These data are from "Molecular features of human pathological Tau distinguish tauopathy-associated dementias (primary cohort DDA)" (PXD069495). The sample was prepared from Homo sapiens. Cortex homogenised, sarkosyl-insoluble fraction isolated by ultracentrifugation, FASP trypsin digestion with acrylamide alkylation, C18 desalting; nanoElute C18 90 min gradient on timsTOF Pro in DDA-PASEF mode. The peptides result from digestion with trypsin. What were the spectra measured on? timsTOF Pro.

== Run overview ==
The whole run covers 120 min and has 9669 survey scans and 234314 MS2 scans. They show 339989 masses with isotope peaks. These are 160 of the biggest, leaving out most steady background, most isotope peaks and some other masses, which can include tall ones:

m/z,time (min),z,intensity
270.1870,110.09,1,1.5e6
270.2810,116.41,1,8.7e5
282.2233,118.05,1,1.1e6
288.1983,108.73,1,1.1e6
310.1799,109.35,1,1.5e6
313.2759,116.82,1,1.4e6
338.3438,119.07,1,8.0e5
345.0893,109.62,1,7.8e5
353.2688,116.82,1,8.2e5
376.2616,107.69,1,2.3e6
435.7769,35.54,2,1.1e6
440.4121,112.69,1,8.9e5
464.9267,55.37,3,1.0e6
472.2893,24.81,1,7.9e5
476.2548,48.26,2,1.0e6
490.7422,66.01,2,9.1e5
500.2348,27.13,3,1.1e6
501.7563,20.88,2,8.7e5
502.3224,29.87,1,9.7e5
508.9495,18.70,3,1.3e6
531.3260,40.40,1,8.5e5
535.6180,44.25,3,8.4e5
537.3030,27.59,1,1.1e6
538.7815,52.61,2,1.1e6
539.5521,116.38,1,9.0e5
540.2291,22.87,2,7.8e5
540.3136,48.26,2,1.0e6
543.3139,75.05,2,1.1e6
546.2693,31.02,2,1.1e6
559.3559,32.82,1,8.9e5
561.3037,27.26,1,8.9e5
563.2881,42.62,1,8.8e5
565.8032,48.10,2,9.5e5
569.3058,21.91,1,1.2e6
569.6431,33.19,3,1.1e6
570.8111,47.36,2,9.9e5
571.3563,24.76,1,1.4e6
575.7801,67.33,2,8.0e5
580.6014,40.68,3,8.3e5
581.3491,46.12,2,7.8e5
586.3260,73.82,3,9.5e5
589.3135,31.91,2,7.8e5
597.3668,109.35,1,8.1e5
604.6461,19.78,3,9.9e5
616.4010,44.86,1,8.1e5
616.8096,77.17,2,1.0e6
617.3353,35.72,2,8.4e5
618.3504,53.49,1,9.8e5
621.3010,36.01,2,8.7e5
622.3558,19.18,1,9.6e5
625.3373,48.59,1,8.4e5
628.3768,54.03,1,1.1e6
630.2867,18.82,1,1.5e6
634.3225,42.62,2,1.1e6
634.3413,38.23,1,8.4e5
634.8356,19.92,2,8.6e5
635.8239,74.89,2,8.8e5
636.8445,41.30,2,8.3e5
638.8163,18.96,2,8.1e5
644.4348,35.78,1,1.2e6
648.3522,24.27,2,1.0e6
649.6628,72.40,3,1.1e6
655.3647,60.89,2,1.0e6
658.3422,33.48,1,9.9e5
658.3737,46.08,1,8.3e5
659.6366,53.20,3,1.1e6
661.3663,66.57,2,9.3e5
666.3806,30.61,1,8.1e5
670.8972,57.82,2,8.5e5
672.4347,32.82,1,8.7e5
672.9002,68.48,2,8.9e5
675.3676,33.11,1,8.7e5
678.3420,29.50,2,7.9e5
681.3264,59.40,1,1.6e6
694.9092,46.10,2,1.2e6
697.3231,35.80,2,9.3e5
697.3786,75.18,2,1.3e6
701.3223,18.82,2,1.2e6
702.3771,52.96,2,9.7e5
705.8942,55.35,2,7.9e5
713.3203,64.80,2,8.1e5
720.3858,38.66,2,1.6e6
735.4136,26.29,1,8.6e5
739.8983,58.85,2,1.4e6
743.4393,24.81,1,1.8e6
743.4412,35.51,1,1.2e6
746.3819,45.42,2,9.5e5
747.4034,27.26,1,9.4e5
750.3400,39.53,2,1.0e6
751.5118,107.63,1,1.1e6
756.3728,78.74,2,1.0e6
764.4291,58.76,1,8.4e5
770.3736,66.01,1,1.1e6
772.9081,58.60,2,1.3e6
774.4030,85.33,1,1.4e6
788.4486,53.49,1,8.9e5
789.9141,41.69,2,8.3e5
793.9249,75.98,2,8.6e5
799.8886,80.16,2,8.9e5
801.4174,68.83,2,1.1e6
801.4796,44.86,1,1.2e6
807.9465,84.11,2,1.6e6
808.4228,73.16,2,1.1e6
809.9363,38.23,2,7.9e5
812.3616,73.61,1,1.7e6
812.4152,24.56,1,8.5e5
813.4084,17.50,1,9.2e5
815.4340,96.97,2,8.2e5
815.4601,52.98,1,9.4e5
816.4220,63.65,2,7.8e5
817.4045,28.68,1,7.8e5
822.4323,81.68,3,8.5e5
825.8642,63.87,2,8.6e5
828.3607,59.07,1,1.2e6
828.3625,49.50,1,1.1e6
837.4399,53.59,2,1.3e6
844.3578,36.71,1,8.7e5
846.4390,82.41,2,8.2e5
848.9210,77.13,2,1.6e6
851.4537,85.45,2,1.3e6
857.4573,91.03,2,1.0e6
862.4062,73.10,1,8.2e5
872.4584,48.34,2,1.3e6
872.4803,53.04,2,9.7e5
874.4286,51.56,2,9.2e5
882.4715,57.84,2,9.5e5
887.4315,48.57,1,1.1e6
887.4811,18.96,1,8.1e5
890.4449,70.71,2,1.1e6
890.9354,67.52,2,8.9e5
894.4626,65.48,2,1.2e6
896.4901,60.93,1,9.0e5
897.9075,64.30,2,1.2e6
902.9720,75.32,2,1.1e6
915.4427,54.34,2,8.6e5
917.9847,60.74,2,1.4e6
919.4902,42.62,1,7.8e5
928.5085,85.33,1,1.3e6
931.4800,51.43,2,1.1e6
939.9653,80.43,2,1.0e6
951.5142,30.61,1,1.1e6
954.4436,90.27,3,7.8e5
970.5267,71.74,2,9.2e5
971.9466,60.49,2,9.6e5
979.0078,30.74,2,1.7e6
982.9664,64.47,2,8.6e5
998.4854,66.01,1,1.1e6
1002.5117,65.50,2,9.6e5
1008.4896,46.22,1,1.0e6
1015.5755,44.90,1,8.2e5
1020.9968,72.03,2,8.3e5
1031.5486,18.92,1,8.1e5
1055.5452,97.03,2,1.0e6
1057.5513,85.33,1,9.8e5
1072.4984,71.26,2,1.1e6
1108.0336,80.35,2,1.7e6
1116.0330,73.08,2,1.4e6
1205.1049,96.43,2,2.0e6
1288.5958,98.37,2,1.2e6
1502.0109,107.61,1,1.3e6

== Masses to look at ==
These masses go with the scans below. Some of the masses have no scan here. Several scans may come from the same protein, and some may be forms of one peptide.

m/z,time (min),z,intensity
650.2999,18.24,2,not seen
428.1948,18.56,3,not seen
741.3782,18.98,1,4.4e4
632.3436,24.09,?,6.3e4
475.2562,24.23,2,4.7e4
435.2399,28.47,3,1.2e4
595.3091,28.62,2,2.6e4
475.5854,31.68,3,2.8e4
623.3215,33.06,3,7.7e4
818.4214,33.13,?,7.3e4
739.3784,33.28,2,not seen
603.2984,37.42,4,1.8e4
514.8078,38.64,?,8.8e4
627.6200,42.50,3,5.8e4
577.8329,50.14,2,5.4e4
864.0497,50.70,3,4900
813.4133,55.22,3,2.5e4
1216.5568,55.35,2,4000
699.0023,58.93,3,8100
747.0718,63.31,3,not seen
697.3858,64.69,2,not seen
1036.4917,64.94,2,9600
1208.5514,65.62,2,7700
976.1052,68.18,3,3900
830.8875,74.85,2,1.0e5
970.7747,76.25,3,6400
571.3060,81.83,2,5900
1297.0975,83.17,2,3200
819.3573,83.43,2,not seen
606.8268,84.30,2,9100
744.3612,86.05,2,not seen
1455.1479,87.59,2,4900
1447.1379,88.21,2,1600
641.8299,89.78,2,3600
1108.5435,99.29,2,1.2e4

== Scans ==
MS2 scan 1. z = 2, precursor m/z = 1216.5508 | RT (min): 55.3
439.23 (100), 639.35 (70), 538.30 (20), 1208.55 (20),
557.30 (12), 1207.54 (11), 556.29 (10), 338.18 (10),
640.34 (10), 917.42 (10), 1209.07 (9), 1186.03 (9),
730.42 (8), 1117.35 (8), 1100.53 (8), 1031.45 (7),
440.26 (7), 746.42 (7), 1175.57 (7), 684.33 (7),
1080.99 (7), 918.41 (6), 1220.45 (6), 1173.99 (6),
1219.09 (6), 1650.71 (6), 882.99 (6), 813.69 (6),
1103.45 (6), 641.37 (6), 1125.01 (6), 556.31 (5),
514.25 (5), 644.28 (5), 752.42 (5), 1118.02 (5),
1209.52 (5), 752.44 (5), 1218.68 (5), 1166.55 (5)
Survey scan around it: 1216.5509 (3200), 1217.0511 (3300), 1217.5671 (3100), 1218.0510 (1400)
Suggested sequence: LIEAEDNMNC[Propionamide]QM[Oxidation]SNITVTYR - 0.85; or LIEAEDNM[Oxidation]NC[Propionamide]QMSNITVTYR - 0.05
The fragments leave the site open.
Marked peaks for the leading candidate:
y2: 338.18
y3: 439.23
y4: 538.30
y5: 639.35
y6: 752.42
y9: 1100.53
y18++: 1103.45
b5: 556.29
p-H2O++: 1207.54

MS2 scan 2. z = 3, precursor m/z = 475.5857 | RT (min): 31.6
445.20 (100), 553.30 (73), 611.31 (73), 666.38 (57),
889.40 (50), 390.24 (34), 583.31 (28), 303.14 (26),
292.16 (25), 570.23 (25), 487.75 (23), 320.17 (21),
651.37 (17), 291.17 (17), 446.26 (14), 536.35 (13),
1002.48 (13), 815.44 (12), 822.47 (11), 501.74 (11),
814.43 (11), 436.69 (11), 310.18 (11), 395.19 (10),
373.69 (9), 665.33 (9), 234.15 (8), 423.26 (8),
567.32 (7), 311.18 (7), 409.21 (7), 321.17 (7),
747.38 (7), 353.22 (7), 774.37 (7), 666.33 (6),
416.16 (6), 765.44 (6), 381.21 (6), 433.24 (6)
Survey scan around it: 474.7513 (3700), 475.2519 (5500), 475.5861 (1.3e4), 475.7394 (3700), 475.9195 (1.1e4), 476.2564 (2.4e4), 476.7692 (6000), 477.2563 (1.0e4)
Suggested sequence: YRPGHYDILYK - 0.99
Marked peaks:
y2: 310.18
y3: 423.26
y4: 536.35
y5: 651.37
y6: 814.43
b2: 320.17
b5: 611.31
b6: 774.37
b7: 889.40
b7++: 445.20
b8: 1002.48
b8++: 501.74
b2-NH3: 303.14
b7-NH3++: 436.69
a5: 583.31
internal RPG: 311.18
internal HYD: 416.16
internal PGHYD: 570.23

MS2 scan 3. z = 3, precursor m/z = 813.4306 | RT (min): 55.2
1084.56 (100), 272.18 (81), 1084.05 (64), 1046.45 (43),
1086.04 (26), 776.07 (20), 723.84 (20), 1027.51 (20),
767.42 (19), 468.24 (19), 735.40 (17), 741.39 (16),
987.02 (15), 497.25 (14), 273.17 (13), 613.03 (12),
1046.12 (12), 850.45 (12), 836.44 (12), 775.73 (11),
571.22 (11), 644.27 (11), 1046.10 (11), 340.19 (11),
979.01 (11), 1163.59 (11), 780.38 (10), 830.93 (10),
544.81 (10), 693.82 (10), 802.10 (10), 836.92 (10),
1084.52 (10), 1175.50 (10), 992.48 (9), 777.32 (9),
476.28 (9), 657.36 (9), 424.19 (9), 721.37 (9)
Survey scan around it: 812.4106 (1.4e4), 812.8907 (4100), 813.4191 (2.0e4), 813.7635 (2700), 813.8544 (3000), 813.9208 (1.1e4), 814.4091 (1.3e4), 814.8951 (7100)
Suggested sequence: IPEQSVLLLHAC[Propionamide]AHNPTGVDPR - 0.60; or other - 0.40
Marked peaks:
y2: 272.18
y7: 741.39
y9: 992.48
y15++: 836.44
y21+++: 775.73
b3: 340.19
b4: 468.24
b7: 767.42
b20++: 1084.05
y21+++ iso1: 776.07
b20++ iso1: 1084.56

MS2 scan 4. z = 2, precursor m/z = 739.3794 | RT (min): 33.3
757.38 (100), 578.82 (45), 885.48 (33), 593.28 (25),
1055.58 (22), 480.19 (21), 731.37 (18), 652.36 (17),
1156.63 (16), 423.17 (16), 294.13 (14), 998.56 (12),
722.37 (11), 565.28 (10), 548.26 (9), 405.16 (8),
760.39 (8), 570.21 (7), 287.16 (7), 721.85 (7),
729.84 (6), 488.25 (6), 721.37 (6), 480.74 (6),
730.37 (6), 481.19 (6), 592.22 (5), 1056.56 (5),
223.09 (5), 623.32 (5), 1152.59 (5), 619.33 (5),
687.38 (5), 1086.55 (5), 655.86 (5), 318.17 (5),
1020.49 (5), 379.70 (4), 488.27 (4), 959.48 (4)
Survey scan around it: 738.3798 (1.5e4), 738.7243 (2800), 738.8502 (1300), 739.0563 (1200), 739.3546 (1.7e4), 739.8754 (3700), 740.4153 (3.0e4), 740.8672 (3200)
Suggested sequence: C[Propionamide]FTGLKPEQVER - 0.99
Marked peaks:
y6: 757.38
y7: 885.48
y8: 998.56
y9: 1055.58
y10: 1156.63
y10++: 578.82
y11++: 652.36
b3: 423.17
b4: 480.19
b5: 593.28
b6: 721.37
b3-H2O: 405.16
a2: 294.13
a5: 565.28
p-H2O++: 730.37

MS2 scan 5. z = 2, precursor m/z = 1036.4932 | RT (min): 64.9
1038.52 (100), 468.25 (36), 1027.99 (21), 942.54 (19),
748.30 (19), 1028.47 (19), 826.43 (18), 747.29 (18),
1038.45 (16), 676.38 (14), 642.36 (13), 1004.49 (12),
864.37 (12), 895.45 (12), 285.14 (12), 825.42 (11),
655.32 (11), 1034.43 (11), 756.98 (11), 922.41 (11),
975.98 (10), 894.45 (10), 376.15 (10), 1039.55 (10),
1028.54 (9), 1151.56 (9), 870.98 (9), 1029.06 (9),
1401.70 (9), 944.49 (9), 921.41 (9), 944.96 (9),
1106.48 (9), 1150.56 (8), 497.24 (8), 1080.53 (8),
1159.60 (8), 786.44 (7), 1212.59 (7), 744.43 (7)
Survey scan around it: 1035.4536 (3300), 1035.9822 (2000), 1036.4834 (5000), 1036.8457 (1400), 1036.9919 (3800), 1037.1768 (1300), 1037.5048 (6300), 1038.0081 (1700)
Suggested sequence: HFIEQGINVC[Propionamide]LC[Trioxidation]QSYAK - 0.35; or other - 0.65
Marked peaks:
y4: 468.25
y6: 747.29
y8: 1034.43
b2: 285.14
b5: 655.32
b7: 825.42
b9: 1038.52
b10: 1212.59

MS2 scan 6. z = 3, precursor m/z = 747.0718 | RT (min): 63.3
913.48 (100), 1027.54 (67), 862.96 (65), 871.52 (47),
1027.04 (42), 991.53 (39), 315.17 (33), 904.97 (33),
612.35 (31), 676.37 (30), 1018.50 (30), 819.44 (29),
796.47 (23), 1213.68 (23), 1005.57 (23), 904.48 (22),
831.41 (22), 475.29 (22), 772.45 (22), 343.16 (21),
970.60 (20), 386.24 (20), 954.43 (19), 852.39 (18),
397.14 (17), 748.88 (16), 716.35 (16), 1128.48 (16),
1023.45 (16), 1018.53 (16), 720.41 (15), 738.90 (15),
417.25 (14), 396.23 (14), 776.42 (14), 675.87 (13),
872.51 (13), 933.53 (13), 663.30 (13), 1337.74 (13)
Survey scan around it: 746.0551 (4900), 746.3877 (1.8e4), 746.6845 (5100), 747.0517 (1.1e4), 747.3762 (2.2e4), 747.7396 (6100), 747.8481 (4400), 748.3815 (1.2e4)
Suggested sequence: SVAGVTSSNVGYLAHAIHQVTK - 0.99
Marked peaks:
y4: 475.29
y5: 612.35
y7: 796.47
y8: 933.53
y12: 1337.74
y15++: 819.44
y16++: 862.96
y17++: 913.48
y19++: 991.53
y20++: 1027.04
b4: 315.17
y17-H2O++: 904.48
y17-NH3++: 904.97
y20-NH3++: 1018.53
b5-H2O: 396.23
b16-H2O++: 748.88
y20++ iso1: 1027.54

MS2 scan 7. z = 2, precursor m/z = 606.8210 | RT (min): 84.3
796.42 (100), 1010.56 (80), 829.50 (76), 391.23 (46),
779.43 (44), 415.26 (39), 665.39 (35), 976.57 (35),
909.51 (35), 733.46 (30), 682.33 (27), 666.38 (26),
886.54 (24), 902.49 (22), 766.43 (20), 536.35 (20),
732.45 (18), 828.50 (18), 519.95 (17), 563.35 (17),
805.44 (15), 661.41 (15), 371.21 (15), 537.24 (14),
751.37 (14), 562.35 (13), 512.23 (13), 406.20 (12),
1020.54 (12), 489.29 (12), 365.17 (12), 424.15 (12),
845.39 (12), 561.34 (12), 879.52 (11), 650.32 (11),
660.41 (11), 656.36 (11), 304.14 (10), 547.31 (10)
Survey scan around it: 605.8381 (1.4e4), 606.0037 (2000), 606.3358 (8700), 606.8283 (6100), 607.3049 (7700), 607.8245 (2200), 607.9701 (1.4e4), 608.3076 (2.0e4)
Suggested sequence: AMTLMEYLIK - 0.99
Marked peaks:
y4: 536.35
y5: 665.39
y6: 796.42
y7: 909.51
y8: 1010.56
b3: 304.14
internal EYL: 406.20
internal MEY: 424.15
internal LMEY: 537.24

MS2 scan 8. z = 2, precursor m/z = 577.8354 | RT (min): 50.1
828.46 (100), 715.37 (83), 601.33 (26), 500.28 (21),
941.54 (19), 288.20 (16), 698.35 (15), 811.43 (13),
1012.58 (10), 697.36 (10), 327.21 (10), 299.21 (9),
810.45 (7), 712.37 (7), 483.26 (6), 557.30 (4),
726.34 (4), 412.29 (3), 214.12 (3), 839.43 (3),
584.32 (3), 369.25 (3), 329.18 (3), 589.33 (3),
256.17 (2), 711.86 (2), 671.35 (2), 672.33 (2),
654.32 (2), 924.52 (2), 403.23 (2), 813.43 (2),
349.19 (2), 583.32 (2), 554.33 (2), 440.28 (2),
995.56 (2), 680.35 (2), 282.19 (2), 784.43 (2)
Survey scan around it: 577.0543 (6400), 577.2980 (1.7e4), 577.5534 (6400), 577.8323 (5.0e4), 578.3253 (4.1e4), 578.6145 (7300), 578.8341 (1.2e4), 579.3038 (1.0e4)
Suggested sequence: AAAILNTPDLR - 0.99
Marked peaks:
y2: 288.20
y3: 403.23
y4: 500.28
y5: 601.33
y6: 715.37
y7: 828.46
y8: 941.54
y9: 1012.58
b3: 214.12
b4: 327.21
b5: 440.28
b6: 554.33
y4-NH3: 483.26
y5-H2O: 583.32
y6-H2O: 697.36
y6-NH3: 698.35
y6-H2O++: 349.19
y7-H2O: 810.45
y7-NH3: 811.43
y8-NH3: 924.52
y9-NH3: 995.56
a4: 299.21
a5: 412.29
internal AAI: 256.17
internal LNT: 329.18
internal AAIL: 369.25

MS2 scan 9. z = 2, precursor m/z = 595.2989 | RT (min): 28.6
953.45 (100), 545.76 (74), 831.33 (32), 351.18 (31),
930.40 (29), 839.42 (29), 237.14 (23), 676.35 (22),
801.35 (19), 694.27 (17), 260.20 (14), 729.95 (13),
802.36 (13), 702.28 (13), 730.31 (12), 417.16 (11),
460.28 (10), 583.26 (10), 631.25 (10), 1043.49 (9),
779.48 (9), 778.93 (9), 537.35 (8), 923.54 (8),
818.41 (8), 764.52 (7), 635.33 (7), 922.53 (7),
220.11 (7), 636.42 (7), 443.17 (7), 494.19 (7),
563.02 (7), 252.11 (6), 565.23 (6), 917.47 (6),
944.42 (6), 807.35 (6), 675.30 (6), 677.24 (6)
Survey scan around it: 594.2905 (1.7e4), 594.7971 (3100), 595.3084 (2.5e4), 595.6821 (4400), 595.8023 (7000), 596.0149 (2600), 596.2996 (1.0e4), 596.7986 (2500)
Suggested sequence: VHNYSEAEIK - 0.99
Marked peaks:
y2: 260.20
y4: 460.28
y6: 676.35
y7: 839.42
y8: 953.45
y9++: 545.76
b2: 237.14
b3: 351.18
b6: 730.31
b7: 801.35
b8: 930.40
b9: 1043.49
b5-H2O: 583.26
internal HN: 252.11
internal SEAE: 417.16
internal NYSE: 494.19

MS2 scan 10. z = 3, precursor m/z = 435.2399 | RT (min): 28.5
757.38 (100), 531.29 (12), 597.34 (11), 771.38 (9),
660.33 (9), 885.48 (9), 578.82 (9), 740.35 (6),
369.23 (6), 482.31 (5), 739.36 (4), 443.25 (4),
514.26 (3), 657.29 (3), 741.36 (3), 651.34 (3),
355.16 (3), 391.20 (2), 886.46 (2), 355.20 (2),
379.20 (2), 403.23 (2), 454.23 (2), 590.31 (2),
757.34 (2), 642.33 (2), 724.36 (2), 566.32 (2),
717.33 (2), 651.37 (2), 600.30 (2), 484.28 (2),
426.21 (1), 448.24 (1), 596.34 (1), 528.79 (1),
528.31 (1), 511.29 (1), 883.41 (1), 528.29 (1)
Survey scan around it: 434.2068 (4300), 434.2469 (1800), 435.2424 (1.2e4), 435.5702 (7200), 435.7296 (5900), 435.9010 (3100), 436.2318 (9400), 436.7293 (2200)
Relative to scan 4, the neutral mass is about 174.05 Da lighter. Shared peaks include that scan's y6, y7 and y10++.
Suggested sequence: FTGLKPEQVER - 0.99
Marked peaks:
y3: 403.23
y4: 531.29
y5: 660.33
y6: 757.38
y6++: 379.20
y7: 885.48
y7++: 443.25
y9++: 528.29
y10++: 578.82
y4-NH3: 514.26
y5-H2O: 642.33
y6-H2O: 739.36
y6-NH3: 740.35
internal PEQ: 355.16
internal KPE: 355.20
y9++ iso1: 528.79

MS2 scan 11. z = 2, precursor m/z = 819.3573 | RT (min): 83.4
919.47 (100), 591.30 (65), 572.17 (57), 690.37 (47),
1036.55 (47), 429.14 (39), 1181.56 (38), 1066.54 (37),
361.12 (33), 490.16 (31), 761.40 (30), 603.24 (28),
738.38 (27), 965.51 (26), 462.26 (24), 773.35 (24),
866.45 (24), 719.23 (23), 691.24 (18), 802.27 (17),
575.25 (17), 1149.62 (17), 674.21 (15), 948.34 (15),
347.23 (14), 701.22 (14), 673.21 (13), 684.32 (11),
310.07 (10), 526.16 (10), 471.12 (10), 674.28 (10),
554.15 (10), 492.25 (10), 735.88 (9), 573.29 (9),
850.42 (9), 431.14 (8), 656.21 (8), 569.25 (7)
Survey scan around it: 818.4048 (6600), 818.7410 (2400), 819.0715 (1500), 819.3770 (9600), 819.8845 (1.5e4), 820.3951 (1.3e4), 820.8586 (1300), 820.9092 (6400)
Suggested sequence: TC[Trioxidation]GFDFTGAVEDISK - 0.85; or other - 0.15
Marked peaks:
y3: 347.23
y4: 462.26
y5: 591.30
y6: 690.37
y7: 761.40
y9: 919.47
y10: 1066.54
y11: 1181.56
b3: 310.07
b5: 572.17
b6: 719.23
b9: 948.34
y5-H2O: 573.29
y13-H2O++: 684.32
b5-H2O: 554.15
b6-H2O: 701.22
b7-H2O: 802.27
a6: 691.24
internal C[Trioxidation]GFD: 471.12

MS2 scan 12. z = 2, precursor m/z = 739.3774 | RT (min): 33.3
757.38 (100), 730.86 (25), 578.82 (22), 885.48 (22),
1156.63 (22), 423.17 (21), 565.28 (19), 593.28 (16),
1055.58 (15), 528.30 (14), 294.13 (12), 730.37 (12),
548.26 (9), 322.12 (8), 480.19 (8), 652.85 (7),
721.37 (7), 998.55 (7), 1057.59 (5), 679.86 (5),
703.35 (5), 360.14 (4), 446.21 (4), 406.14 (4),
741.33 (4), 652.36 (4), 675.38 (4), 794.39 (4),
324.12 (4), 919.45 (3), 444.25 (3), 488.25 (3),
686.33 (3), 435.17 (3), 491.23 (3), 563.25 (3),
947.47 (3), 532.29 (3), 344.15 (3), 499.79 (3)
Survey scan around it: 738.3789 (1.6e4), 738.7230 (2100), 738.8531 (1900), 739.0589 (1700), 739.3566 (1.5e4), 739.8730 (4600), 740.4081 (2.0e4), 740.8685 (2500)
Same precursor as scan 4 and at about the same time. Recurring here: that scan's b6, y6, y7, y8, y9, y10, y10++ and y11++.
Suggested sequence: C[Propionamide]FTGLKPEQVER - 0.99
Marked peaks:
y6: 757.38
y7: 885.48
y8: 998.55
y8++: 499.79
y9: 1055.58
y9++: 528.30
y10: 1156.63
y10++: 578.82
y11++: 652.36
b2: 322.12
b3: 423.17
b4: 480.19
b5: 593.28
b6: 721.37
b8: 947.47
b6-H2O: 703.35
a2: 294.13
a5: 565.28
p-H2O++: 730.37
p-NH3++: 730.86

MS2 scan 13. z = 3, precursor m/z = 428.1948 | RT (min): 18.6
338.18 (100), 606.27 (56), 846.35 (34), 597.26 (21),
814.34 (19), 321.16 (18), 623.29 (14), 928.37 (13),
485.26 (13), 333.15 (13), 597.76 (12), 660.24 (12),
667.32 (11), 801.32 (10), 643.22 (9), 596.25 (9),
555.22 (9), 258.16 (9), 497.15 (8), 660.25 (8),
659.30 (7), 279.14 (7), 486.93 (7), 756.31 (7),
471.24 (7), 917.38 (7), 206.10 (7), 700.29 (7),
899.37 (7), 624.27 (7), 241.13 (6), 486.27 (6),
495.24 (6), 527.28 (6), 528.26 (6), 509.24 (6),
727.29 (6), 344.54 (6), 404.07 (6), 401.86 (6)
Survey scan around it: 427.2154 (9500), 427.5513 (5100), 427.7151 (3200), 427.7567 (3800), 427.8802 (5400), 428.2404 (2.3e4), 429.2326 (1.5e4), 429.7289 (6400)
Suggested sequence: TRPDGN[Ammonia-loss]C[Propionamide]FYR - 0.75; or other - 0.25
Marked peaks:
y2: 338.18
y3: 485.26
y4: 659.30
y5: 756.31
y7: 928.37
b2: 258.16
b6: 624.27
y2-NH3: 321.16
b2-NH3: 241.13
b5-H2O: 509.24
b6-H2O: 606.27

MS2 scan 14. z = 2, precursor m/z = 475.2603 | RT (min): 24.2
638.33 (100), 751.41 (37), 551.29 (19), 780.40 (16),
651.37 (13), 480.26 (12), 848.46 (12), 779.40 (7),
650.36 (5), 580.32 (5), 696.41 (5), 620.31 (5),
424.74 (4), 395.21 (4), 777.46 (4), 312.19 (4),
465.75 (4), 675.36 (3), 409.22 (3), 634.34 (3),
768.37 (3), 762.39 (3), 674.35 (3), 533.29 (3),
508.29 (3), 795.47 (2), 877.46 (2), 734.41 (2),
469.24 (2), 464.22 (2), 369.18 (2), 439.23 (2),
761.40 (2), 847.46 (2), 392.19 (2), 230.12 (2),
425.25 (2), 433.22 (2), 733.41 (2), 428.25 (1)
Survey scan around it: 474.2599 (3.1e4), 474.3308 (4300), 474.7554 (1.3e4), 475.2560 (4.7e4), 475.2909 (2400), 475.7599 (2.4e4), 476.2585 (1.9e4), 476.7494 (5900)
Suggested sequence: TPISAAYAR - 0.99
Marked peaks:
y3: 409.22
y4: 480.26
y5: 551.29
y6: 638.33
y7: 751.41
y8: 848.46
y8++: 424.74
b3: 312.19
y3-NH3: 392.19
y6-H2O: 620.31
y7-H2O: 733.41
internal SAA: 230.12

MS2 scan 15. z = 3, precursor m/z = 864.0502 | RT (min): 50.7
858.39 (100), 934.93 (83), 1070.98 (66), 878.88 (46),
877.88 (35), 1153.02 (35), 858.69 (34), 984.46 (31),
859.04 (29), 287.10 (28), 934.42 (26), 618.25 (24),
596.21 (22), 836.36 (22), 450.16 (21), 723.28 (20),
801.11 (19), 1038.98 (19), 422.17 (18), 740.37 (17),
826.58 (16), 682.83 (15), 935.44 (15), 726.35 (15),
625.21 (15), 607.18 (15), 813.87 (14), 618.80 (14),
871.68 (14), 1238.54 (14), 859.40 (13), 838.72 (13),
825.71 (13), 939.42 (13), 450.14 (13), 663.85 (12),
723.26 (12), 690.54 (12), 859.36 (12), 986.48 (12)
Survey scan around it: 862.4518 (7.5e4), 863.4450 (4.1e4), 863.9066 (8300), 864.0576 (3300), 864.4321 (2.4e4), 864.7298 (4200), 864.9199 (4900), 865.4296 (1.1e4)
Suggested sequence: N[Deamidated]GNYC[Propionamide]VLQM[Oxidation]DQSYKPDENEVR - 0.60; or NGN[Deamidated]YC[Propionamide]VLQM[Oxidation]DQSYKPDENEVR - 0.30
The fragments leave the site open.
Marked peaks for the leading candidate:
y7: 858.39
y8: 986.48
y10++: 618.80
y11++: 682.83
y13++: 813.87
y14++: 877.88
y15++: 934.42
y17++: 1070.98
b3: 287.10
b4: 450.16
b6: 723.28
b7: 836.36
y17-CH4SO++: 1038.98
b5-NH3: 607.18
a4: 422.17

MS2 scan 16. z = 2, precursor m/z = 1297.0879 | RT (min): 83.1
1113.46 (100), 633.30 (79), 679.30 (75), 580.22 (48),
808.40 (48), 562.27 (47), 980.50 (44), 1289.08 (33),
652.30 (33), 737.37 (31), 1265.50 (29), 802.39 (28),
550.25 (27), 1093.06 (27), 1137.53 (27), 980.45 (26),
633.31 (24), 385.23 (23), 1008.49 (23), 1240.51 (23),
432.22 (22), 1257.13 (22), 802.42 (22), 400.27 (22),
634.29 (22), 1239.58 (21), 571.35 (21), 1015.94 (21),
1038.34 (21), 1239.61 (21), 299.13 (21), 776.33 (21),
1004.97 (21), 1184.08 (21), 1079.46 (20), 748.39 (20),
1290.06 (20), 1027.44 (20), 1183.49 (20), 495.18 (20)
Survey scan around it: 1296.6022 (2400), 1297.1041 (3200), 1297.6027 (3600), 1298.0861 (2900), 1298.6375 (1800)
Suggested sequence: none found

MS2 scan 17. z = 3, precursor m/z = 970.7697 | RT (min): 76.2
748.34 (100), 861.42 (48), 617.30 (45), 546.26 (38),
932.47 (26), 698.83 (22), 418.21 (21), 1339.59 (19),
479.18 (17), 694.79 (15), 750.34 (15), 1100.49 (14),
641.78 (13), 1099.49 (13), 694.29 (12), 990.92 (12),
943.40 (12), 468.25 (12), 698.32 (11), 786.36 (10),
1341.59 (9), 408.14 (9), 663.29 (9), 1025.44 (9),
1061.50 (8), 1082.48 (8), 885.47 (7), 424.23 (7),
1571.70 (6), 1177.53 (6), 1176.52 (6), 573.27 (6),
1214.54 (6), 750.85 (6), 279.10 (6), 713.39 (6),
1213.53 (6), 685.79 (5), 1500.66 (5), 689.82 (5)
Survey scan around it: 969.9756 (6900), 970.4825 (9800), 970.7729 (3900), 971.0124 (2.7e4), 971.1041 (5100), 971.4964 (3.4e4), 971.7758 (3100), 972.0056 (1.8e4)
Suggested sequence: QEPLGSDSEGVNC[Propionamide]LAYDEAIMAQQDR - 0.99
Marked peaks:
y3: 418.21
y4: 546.26
y5: 617.30
y6: 748.34
y7: 861.42
y8: 932.47
y9: 1061.50
y10: 1176.52
y11: 1339.59
b4: 468.25
b9: 943.40
b11: 1099.49
b12: 1213.53
b14: 1500.66
b15: 1571.70
b11-NH3: 1082.48
internal YD: 279.10
internal AYDE: 479.18
b11 iso1: 1100.49
y10 iso1: 1177.53
b12 iso1: 1214.54

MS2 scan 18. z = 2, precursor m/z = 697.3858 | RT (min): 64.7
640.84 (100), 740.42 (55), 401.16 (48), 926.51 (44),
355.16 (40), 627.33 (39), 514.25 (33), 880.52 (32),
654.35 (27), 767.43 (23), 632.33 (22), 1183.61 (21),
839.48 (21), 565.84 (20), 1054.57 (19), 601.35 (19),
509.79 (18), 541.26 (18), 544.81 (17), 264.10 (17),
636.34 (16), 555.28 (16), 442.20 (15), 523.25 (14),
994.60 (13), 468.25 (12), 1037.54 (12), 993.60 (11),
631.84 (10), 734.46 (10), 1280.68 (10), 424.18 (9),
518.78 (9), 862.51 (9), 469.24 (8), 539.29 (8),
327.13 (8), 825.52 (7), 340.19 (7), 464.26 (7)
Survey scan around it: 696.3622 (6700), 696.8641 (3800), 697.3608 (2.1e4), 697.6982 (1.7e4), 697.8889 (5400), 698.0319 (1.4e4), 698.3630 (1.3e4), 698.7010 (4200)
Suggested sequence: IPEQSVLLLHAC[Propionamide] - 0.99
Marked peaks:
y2: 264.10
y3: 401.16
y4: 514.25
y5: 627.33
y6: 740.42
y7: 839.48
y8: 926.51
y9: 1054.57
y10: 1183.61
y11: 1280.68
y11++: 640.84
b3: 340.19
b4: 468.25
b5: 555.28
b6: 654.35
b7: 767.43
b8: 880.52
b9: 993.60
b10++: 565.84
b11++: 601.35
y9-NH3: 1037.54
y9-H2O++: 518.78
y11-H2O++: 631.84
y11-NH3++: 632.33
b6-H2O: 636.34
b8-H2O: 862.51
internal PEQ: 355.16
internal PEQS: 442.20
internal PEQSV: 541.26
b9 iso1: 994.60

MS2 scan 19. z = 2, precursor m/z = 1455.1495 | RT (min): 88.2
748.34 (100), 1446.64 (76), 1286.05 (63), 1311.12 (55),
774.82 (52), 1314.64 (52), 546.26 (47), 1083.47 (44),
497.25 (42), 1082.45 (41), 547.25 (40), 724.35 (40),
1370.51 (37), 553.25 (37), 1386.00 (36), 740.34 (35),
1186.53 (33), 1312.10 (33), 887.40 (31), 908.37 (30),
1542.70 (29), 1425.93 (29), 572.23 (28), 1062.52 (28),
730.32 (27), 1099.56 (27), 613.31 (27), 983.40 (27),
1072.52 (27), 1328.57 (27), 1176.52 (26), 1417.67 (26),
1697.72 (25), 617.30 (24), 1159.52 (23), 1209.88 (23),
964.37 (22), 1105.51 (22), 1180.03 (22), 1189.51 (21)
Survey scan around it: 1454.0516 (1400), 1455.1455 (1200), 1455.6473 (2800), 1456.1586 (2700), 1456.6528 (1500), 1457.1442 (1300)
Suggested sequence: [Gln->pyro-Glu]-QEPLGSDSEGVNC[Propionamide]LAYDEAIM[Oxidation]AQQDR - 0.60; or other - 0.40
Marked peaks:
y4: 546.26
y5: 617.30
b10: 983.40
b11: 1082.45
b9-H2O: 908.37
p-NH3++: 1446.64

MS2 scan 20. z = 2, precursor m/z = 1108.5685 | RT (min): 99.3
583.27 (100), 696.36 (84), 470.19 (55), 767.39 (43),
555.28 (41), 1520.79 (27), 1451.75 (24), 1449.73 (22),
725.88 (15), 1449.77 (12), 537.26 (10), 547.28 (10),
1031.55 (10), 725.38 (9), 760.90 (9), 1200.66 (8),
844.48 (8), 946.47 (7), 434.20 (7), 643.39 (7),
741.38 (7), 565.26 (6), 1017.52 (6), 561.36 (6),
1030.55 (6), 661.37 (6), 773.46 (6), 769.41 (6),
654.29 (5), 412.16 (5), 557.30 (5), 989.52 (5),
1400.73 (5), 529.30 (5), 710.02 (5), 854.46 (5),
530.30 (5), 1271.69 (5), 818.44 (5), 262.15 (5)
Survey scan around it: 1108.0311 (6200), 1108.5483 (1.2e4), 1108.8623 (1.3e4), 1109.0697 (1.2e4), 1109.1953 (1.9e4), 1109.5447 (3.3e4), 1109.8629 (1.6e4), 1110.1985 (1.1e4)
Suggested sequence: [Glu->pyro-Glu]-EVSDGIIAPGYEEEALTILSK - 0.40; or other - 0.60
Marked peaks:
y5: 561.36
y13++: 725.38
y14: 1520.79
y14++: 760.90
b5: 470.19
b6: 583.27
b7: 696.36
b8: 767.39
b6-H2O: 565.26
a6: 555.28
y13++ iso1: 725.88

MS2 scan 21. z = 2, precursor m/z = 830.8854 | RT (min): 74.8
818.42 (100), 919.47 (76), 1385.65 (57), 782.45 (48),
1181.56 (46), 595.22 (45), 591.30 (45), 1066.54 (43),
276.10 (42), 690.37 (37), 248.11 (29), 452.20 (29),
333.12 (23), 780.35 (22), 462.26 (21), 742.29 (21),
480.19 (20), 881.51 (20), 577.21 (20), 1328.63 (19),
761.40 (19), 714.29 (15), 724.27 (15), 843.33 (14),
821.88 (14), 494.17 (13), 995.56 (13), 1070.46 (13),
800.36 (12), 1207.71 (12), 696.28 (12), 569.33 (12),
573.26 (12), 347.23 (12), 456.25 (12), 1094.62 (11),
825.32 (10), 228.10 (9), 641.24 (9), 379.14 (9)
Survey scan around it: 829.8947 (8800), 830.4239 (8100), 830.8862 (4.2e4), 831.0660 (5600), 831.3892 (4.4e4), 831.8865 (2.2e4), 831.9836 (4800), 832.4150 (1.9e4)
Compared with scan 11, the neutral mass is about 23.06 Da heavier. Shared peaks include scan 11's y3, y4, y5, y6, y7, y9, y10 and y11. Moved by the same mass: scan 11's b3 to 333.12, b5 to 595.22, b6 to 742.29.
Suggested sequence: TC[Propionamide]GFDFTGAVEDISK - 0.99
Marked peaks:
y3: 347.23
y4: 462.26
y5: 591.30
y6: 690.37
y7: 761.40
y8: 818.42
y9: 919.47
y10: 1066.54
y11: 1181.56
y12: 1328.63
y13: 1385.65
y14++: 780.35
b2: 276.10
b3: 333.12
b4: 480.19
b5: 595.22
b6: 742.29
b7: 843.33
b10: 1070.46
b5-H2O: 577.21
b6-H2O: 724.27
b7-H2O: 825.32
a2: 248.11
a4: 452.20
a6: 714.29
p-H2O++: 821.88
internal C[Propionamide]GF: 379.14
internal C[Propionamide]GFD: 494.17

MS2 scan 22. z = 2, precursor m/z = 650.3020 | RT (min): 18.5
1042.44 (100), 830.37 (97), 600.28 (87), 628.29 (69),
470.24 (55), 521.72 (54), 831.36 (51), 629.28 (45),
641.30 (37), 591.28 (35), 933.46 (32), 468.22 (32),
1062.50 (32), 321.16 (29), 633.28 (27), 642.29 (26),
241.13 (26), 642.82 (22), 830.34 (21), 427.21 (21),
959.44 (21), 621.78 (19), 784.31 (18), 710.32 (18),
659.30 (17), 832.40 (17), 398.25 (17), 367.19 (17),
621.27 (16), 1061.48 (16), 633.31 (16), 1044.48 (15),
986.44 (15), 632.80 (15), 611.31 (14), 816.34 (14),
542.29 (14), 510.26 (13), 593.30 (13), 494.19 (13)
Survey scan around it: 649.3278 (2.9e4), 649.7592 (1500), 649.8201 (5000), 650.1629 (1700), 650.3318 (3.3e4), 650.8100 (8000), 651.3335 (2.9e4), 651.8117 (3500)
Suggested sequence: TRPDGNC[Propionamide]FYR - 0.90
Marked peaks:
y4: 659.30
y6: 830.37
y8: 1042.44
y8++: 521.72
b4: 470.24
b6: 641.30
b6++: 321.16
y3-NH3: 468.22
b2-NH3: 241.13

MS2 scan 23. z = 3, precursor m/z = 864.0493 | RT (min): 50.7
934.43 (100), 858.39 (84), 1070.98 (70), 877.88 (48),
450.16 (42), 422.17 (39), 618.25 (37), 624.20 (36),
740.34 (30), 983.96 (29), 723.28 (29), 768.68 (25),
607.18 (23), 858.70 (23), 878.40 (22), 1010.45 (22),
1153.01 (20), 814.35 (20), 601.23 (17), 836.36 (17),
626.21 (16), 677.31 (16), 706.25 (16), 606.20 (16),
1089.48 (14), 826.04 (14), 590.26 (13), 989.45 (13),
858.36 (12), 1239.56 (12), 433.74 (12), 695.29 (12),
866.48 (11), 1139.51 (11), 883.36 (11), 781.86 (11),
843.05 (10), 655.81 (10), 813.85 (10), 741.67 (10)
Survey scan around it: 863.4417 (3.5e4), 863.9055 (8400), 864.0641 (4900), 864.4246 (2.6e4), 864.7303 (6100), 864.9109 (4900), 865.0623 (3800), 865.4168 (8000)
Suggested sequence: N[Deamidated]GNYC[Propionamide]VLQM[Oxidation]DQSYKPDENEVR - 0.80; or other - 0.20
Marked peaks:
y7: 858.39
y12++: 740.34
y13++: 813.85
y14++: 877.88
y15++: 934.43
y16++: 983.96
y17++: 1070.98
y18+++: 768.68
b4: 450.16
b5: 624.20
b6: 723.28
b7: 836.36
y13-CH4SO++: 781.86
b5-H2O: 606.20
b5-NH3: 607.18
b6-NH3: 706.25
a4: 422.17
p-NH3+++: 858.36

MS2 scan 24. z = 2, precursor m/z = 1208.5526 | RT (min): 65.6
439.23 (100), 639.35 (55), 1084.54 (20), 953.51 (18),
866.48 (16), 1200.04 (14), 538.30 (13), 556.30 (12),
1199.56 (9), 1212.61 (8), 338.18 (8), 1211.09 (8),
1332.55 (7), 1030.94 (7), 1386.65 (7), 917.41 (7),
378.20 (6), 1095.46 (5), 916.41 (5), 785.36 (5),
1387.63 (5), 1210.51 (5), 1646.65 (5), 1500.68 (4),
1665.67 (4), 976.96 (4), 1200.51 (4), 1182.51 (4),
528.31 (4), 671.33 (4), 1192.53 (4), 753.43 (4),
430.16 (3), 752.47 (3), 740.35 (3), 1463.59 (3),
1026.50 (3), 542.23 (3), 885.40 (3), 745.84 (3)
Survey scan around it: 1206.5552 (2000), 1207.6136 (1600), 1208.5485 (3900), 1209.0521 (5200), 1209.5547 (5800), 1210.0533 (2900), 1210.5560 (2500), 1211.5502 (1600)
Against scan 1, this peptide measures about 16.00 Da lighter. Shared peaks include scan 1's b5, y2, y3, y4 and y5. Shifted by that mass, divided by the ion's charge: scan 1's y9 to 1084.54, y18++ to 1095.46.
Suggested sequence: LIEAEDNMNC[Propionamide]QMSNITVTYR - 0.99
Marked peaks:
y2: 338.18
y3: 439.23
y4: 538.30
y5: 639.35
y7: 866.48
y8: 953.51
y9: 1084.54
y10: 1212.61
y11: 1386.65
y12: 1500.68
y17++: 1030.94
y18++: 1095.46
b5: 556.30
b6: 671.33
b7: 785.36
b8: 916.41
b11: 1332.55
b12: 1463.59
b14-H2O: 1646.65
p-H2O++: 1199.56
p-NH3++: 1200.04
internal AEDN: 430.16

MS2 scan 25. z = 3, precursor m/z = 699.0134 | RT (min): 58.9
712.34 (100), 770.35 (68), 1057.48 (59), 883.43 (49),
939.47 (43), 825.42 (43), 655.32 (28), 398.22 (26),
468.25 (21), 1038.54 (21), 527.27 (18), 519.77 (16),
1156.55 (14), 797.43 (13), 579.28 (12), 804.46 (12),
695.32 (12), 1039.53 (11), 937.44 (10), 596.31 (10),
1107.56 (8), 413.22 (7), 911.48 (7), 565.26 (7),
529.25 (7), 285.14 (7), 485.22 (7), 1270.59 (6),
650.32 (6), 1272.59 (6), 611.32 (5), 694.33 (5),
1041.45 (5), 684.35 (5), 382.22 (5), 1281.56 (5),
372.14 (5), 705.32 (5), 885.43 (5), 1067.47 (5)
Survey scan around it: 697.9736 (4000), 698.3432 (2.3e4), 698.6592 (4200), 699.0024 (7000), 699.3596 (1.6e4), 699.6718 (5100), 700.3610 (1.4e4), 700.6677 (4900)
Suggested sequence: HFIEQGINVC[Propionamide]LC[Propionamide]QSYAK - 0.99
Marked peaks:
y4: 468.25
y5: 596.31
y6: 770.35
y7: 883.43
y8: 1057.48
y8++: 529.25
y9: 1156.55
y10: 1270.59
b2: 285.14
b3: 398.22
b4: 527.27
b5: 655.32
b6: 712.34
b7: 825.42
b7++: 413.22
b8: 939.47
b9: 1038.54
b9++: 519.77
y5-NH3: 579.28
b6-H2O: 694.33
b6-NH3: 695.32
a6: 684.35
a7: 797.43
a8: 911.48

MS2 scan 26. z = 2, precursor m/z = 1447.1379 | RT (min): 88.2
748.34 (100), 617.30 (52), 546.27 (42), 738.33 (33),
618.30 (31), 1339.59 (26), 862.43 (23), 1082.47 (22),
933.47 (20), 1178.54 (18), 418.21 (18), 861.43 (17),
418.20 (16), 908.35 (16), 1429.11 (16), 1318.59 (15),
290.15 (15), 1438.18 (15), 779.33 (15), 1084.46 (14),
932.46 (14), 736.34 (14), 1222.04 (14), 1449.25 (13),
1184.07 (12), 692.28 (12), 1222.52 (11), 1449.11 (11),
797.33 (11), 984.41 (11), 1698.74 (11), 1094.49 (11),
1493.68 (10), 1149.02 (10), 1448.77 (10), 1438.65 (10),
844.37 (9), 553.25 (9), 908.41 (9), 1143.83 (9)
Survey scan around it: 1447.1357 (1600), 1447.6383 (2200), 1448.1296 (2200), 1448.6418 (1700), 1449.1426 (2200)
Relative to scan 17, this peptide measures about 17.03 Da lighter. The peaks in common include that scan's y3, y4, y5, y6, y7, y8 and y11. Shifted by that mass: that scan's b11 to 1082.47.
Suggested sequence: [Gln->pyro-Glu]-QEPLGSDSEGVNC[Propionamide]LAYDEAIMAQQDR - 0.90
Marked peaks:
y2: 290.15
y3: 418.21
y4: 546.27
y5: 617.30
y6: 748.34
y7: 861.43
y8: 932.46
y11: 1339.59
y22++: 1222.04
b8: 797.33
b11: 1082.47
y24-NH3++: 1318.59
b8-H2O: 779.33

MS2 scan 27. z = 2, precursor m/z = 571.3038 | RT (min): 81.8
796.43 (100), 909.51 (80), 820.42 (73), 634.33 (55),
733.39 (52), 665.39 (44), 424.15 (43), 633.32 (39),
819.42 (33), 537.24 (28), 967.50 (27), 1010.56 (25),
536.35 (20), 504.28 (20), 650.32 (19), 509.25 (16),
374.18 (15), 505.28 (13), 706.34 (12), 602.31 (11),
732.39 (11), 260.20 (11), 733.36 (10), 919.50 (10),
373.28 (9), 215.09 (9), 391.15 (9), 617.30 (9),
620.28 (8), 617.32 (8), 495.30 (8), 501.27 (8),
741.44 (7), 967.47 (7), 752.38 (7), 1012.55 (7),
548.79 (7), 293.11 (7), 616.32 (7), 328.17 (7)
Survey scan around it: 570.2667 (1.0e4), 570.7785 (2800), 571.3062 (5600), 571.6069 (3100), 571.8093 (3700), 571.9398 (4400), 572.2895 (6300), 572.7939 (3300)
Relative to scan 7, this peptide measures about 71.03 Da lighter. Shared peaks include scan 7's y4, y5, y6, y7 and y8.
Suggested sequence: MTLMEYLIK - 0.99
Marked peaks:
y2: 260.20
y3: 373.28
y4: 536.35
y5: 665.39
y6: 796.43
y7: 909.51
y8: 1010.56
b2-H2O: 215.09
b3-H2O: 328.17
internal LME: 374.18
internal MEY: 424.15
internal LMEY: 537.24

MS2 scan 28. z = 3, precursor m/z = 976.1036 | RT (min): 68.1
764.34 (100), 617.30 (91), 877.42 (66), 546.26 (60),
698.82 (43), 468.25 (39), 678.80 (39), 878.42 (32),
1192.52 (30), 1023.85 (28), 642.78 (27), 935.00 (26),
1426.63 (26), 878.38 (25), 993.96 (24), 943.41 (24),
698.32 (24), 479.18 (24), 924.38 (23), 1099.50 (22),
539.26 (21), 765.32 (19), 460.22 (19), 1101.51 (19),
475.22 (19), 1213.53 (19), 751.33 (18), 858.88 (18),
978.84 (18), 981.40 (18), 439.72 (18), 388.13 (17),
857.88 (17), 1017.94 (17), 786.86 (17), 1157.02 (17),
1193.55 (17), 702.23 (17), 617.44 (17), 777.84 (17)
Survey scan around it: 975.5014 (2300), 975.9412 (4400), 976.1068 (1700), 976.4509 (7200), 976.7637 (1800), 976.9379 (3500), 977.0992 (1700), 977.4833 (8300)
Against scan 17, this peptide measures about 16.00 Da heavier. Recurring here: scan 17's b4, b9, b11, b12, y4 and y5. Shifted by that mass: scan 17's y6 to 764.34, y7 to 877.42, y10 to 1192.52.
Suggested sequence: QEPLGSDSEGVNC[Propionamide]LAYDEAIM[Oxidation]AQQDR - 0.90
Marked peaks:
y4: 546.26
y5: 617.30
y6: 764.34
y7: 877.42
y9++: 539.26
y10: 1192.52
y12: 1426.63
b4: 468.25
b9: 943.41
b11: 1099.50
b12: 1213.53
internal IM[Oxidation]AQ: 460.22
internal AYDE: 479.18

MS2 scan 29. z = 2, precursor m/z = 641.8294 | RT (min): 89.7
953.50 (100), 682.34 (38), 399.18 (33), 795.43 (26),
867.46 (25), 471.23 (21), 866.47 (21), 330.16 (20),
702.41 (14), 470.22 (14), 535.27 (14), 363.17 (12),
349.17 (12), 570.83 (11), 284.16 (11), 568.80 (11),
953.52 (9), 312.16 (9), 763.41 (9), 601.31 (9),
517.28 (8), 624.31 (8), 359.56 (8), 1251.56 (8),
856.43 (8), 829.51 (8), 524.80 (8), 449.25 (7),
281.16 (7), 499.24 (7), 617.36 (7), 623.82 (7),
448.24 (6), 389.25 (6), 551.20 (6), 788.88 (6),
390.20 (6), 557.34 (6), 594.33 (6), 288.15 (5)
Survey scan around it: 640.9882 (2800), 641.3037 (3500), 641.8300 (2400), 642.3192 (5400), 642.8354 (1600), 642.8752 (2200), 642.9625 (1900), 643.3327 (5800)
Suggested sequence: [Acetyl]-SSLSALFSVSDK - 0.99
Marked peaks:
y3: 349.17
y4: 448.24
y5: 535.27
y6: 682.34
y7: 795.43
y8: 866.47
y9: 953.50
b3: 330.16
b3-H2O: 312.16
b4-H2O: 399.18
b5-H2O: 470.22
internal SLS: 288.15

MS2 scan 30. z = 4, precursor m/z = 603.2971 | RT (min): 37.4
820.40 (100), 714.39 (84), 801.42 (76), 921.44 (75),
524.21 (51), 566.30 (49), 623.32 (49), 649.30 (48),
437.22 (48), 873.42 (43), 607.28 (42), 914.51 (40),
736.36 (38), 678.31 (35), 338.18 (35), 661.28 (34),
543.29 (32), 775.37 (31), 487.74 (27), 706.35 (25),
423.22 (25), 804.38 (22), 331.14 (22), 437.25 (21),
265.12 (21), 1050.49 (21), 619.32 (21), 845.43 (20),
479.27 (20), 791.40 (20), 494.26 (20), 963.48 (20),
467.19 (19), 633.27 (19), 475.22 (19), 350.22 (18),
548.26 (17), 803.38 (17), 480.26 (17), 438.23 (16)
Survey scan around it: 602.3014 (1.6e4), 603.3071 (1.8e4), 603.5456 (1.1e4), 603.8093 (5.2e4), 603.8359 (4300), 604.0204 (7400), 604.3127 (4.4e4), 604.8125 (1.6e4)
Suggested sequence: VLHEAEGHIVTC[Propionamide]ETNT[Dehydrated]GEVYR - 0.90
Marked peaks:
y2: 338.18
y3: 437.25
y4: 566.30
y5: 623.32
y6: 706.35
y7: 820.40
y8: 921.44
y9: 1050.49
b3: 350.22
b4: 479.27
b7: 736.36
b8: 873.42
b8++: 437.22
b10++: 543.29
a8: 845.43
internal HEAE: 467.19

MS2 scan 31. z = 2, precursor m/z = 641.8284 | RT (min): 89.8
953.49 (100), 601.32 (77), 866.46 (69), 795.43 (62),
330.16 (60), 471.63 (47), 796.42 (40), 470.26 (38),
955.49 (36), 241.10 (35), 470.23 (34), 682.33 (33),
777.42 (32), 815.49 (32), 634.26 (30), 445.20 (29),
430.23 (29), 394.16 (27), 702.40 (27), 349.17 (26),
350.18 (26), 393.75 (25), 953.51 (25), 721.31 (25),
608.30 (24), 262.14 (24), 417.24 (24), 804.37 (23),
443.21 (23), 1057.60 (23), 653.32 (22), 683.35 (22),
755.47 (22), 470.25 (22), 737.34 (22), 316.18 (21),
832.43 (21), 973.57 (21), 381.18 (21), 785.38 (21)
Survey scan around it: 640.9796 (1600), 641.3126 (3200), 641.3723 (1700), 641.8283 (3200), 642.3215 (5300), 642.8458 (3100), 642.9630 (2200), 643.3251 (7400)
The same precursor as scan 29 and at about the same time. Shared peaks include that scan's b3, y3, y6, y7, y8 and y9.
Suggested sequence: [Acetyl]-SSLSALFSVSDK - 0.99
Marked peaks:
y2: 262.14
y3: 349.17
y6: 682.33
y7: 795.43
y8: 866.46
y9: 953.49
b3: 330.16
b6: 601.32
y4-H2O: 430.23
y7-H2O: 777.42
b5-H2O: 470.23

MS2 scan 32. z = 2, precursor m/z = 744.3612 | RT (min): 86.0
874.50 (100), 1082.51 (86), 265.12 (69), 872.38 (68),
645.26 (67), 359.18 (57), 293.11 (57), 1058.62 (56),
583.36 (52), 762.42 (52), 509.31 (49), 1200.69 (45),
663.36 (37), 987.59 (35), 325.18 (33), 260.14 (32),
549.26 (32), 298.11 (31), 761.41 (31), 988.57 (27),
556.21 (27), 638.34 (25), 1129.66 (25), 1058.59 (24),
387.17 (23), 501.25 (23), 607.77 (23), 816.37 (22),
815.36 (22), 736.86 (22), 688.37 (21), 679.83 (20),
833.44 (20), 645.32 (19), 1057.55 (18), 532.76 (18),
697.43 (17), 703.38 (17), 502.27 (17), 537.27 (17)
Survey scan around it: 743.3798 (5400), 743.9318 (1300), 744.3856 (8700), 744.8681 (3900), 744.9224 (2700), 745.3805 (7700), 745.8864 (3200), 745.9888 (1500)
Suggested sequence: EYLPIGGLAEFC[Trioxidation]K - 0.85; or other - 0.15
Marked peaks:
y2: 298.11
y5: 645.26
y7: 815.36
y8: 872.38
y10: 1082.51
b2: 293.11
y4-H2O: 556.21
y10-H2O++: 532.76
internal PIGG: 325.18
internal PIGGLA: 509.31
y7 iso1: 816.37

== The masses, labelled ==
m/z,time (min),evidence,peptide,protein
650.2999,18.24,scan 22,TRPDGNC[Propionamide]FYR,OTUB1
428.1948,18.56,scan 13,TRPDGN[Ammonia-loss]C[Propionamide]FYR (uncertain),"OTUB1, if the peptide is right"
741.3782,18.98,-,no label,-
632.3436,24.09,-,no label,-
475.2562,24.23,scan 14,TPISAAYAR,ATIC
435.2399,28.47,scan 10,FTGLKPEQVER,GOT2
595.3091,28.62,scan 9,VHNYSEAEIK,EPN1 (or a close relative)
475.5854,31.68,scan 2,YRPGHYDILYK,OTUB1
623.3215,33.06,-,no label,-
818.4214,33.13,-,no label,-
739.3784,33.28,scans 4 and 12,C[Propionamide]FTGLKPEQVER,GOT2
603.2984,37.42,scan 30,VLHEAEGHIVTC[Propionamide]ETNT[Dehydrated]GEVYR,SNRPD3
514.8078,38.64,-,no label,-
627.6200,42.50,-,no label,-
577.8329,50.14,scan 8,AAAILNTPDLR,GOT2
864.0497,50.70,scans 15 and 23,N[Deamidated]GNYC[Propionamide]VLQM[Oxidation]DQSYKPDENEVR (uncertain),"ATIC, if the peptide is right"
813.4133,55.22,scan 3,IPEQSVLLLHAC[Propionamide]AHNPTGVDPR (uncertain),"GOT2, if the peptide is right"
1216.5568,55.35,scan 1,LIEAEDNMNC[Propionamide]QM[Oxidation]SNITVTYR (site uncertain),SNRPD3
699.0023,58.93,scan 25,HFIEQGINVC[Propionamide]LC[Propionamide]QSYAK,GOT2
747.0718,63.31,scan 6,SVAGVTSSNVGYLAHAIHQVTK,GOT2
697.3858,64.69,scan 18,IPEQSVLLLHAC[Propionamide],GOT2
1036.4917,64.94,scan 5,HFIEQGINVC[Propionamide]LC[Trioxidation]QSYAK (only a guess),"GOT2, if the peptide is right"
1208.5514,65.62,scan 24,LIEAEDNMNC[Propionamide]QMSNITVTYR,SNRPD3
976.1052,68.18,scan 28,QEPLGSDSEGVNC[Propionamide]LAYDEAIM[Oxidation]AQQDR,OTUB1
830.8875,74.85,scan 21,TC[Propionamide]GFDFTGAVEDISK,GOT2
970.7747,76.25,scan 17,QEPLGSDSEGVNC[Propionamide]LAYDEAIMAQQDR,OTUB1
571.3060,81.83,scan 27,MTLMEYLIK,EPN1
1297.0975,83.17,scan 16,no label,-
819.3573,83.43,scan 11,TC[Trioxidation]GFDFTGAVEDISK,GOT2
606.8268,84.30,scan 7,AMTLMEYLIK,EPN1
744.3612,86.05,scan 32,EYLPIGGLAEFC[Trioxidation]K,GOT2
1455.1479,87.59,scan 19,[Gln->pyro-Glu]-QEPLGSDSEGVNC[Propionamide]LAYDEAIM[Oxidation]AQQDR (uncertain),"OTUB1, if the peptide is right"
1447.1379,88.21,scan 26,[Gln->pyro-Glu]-QEPLGSDSEGVNC[Propionamide]LAYDEAIMAQQDR,OTUB1
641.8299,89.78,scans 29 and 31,[Acetyl]-SSLSALFSVSDK,a variant or close relative of ATIC
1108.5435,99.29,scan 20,[Glu->pyro-Glu]-EVSDGIIAPGYEEEALTILSK (only a guess),"ATIC, if the peptide is right"

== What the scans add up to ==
- Scans 1, 24 and 30: 2 peptides of Small nuclear ribonucleoprotein Sm D3 (SNRPD3, P62318). These scans cover residues 9-29 and 32-51 of its 126 residues.
- Scans 2, 17, 22, 26 and 28: 3 peptides of Ubiquitin thioesterase OTUB1 (OTUB1, Q96FW1). These scans cover residues 11-36, 85-94 and 261-271 of its 271 residues. Scans 13 and 19 may belong here too.
- Scans 4, 6, 8, 10, 11, 12, 18, 21, 25 and 32: 8 peptides of Aspartate aminotransferase, mitochondrial (GOT2, P00505). These scans cover residues 95-107, 186-212, 263-279, 327-337, 382-393 and 409-430 of its 430 residues. Scans 3 and 5 may belong here too.
- Scans 7, 9 and 27: 3 peptides of Epsin-1 (EPN1, Q9Y6I3). These scans cover residues 14-23 and 77-86 of its 576 residues. 1 of the peptides could also come from a close relative.
- Scans 14, 15, 29 and 31: 3 peptides of Bifunctional purine biosynthesis protein ATIC (ATIC, P31939) or of its close relatives. Scans 20 and 23 may belong here too.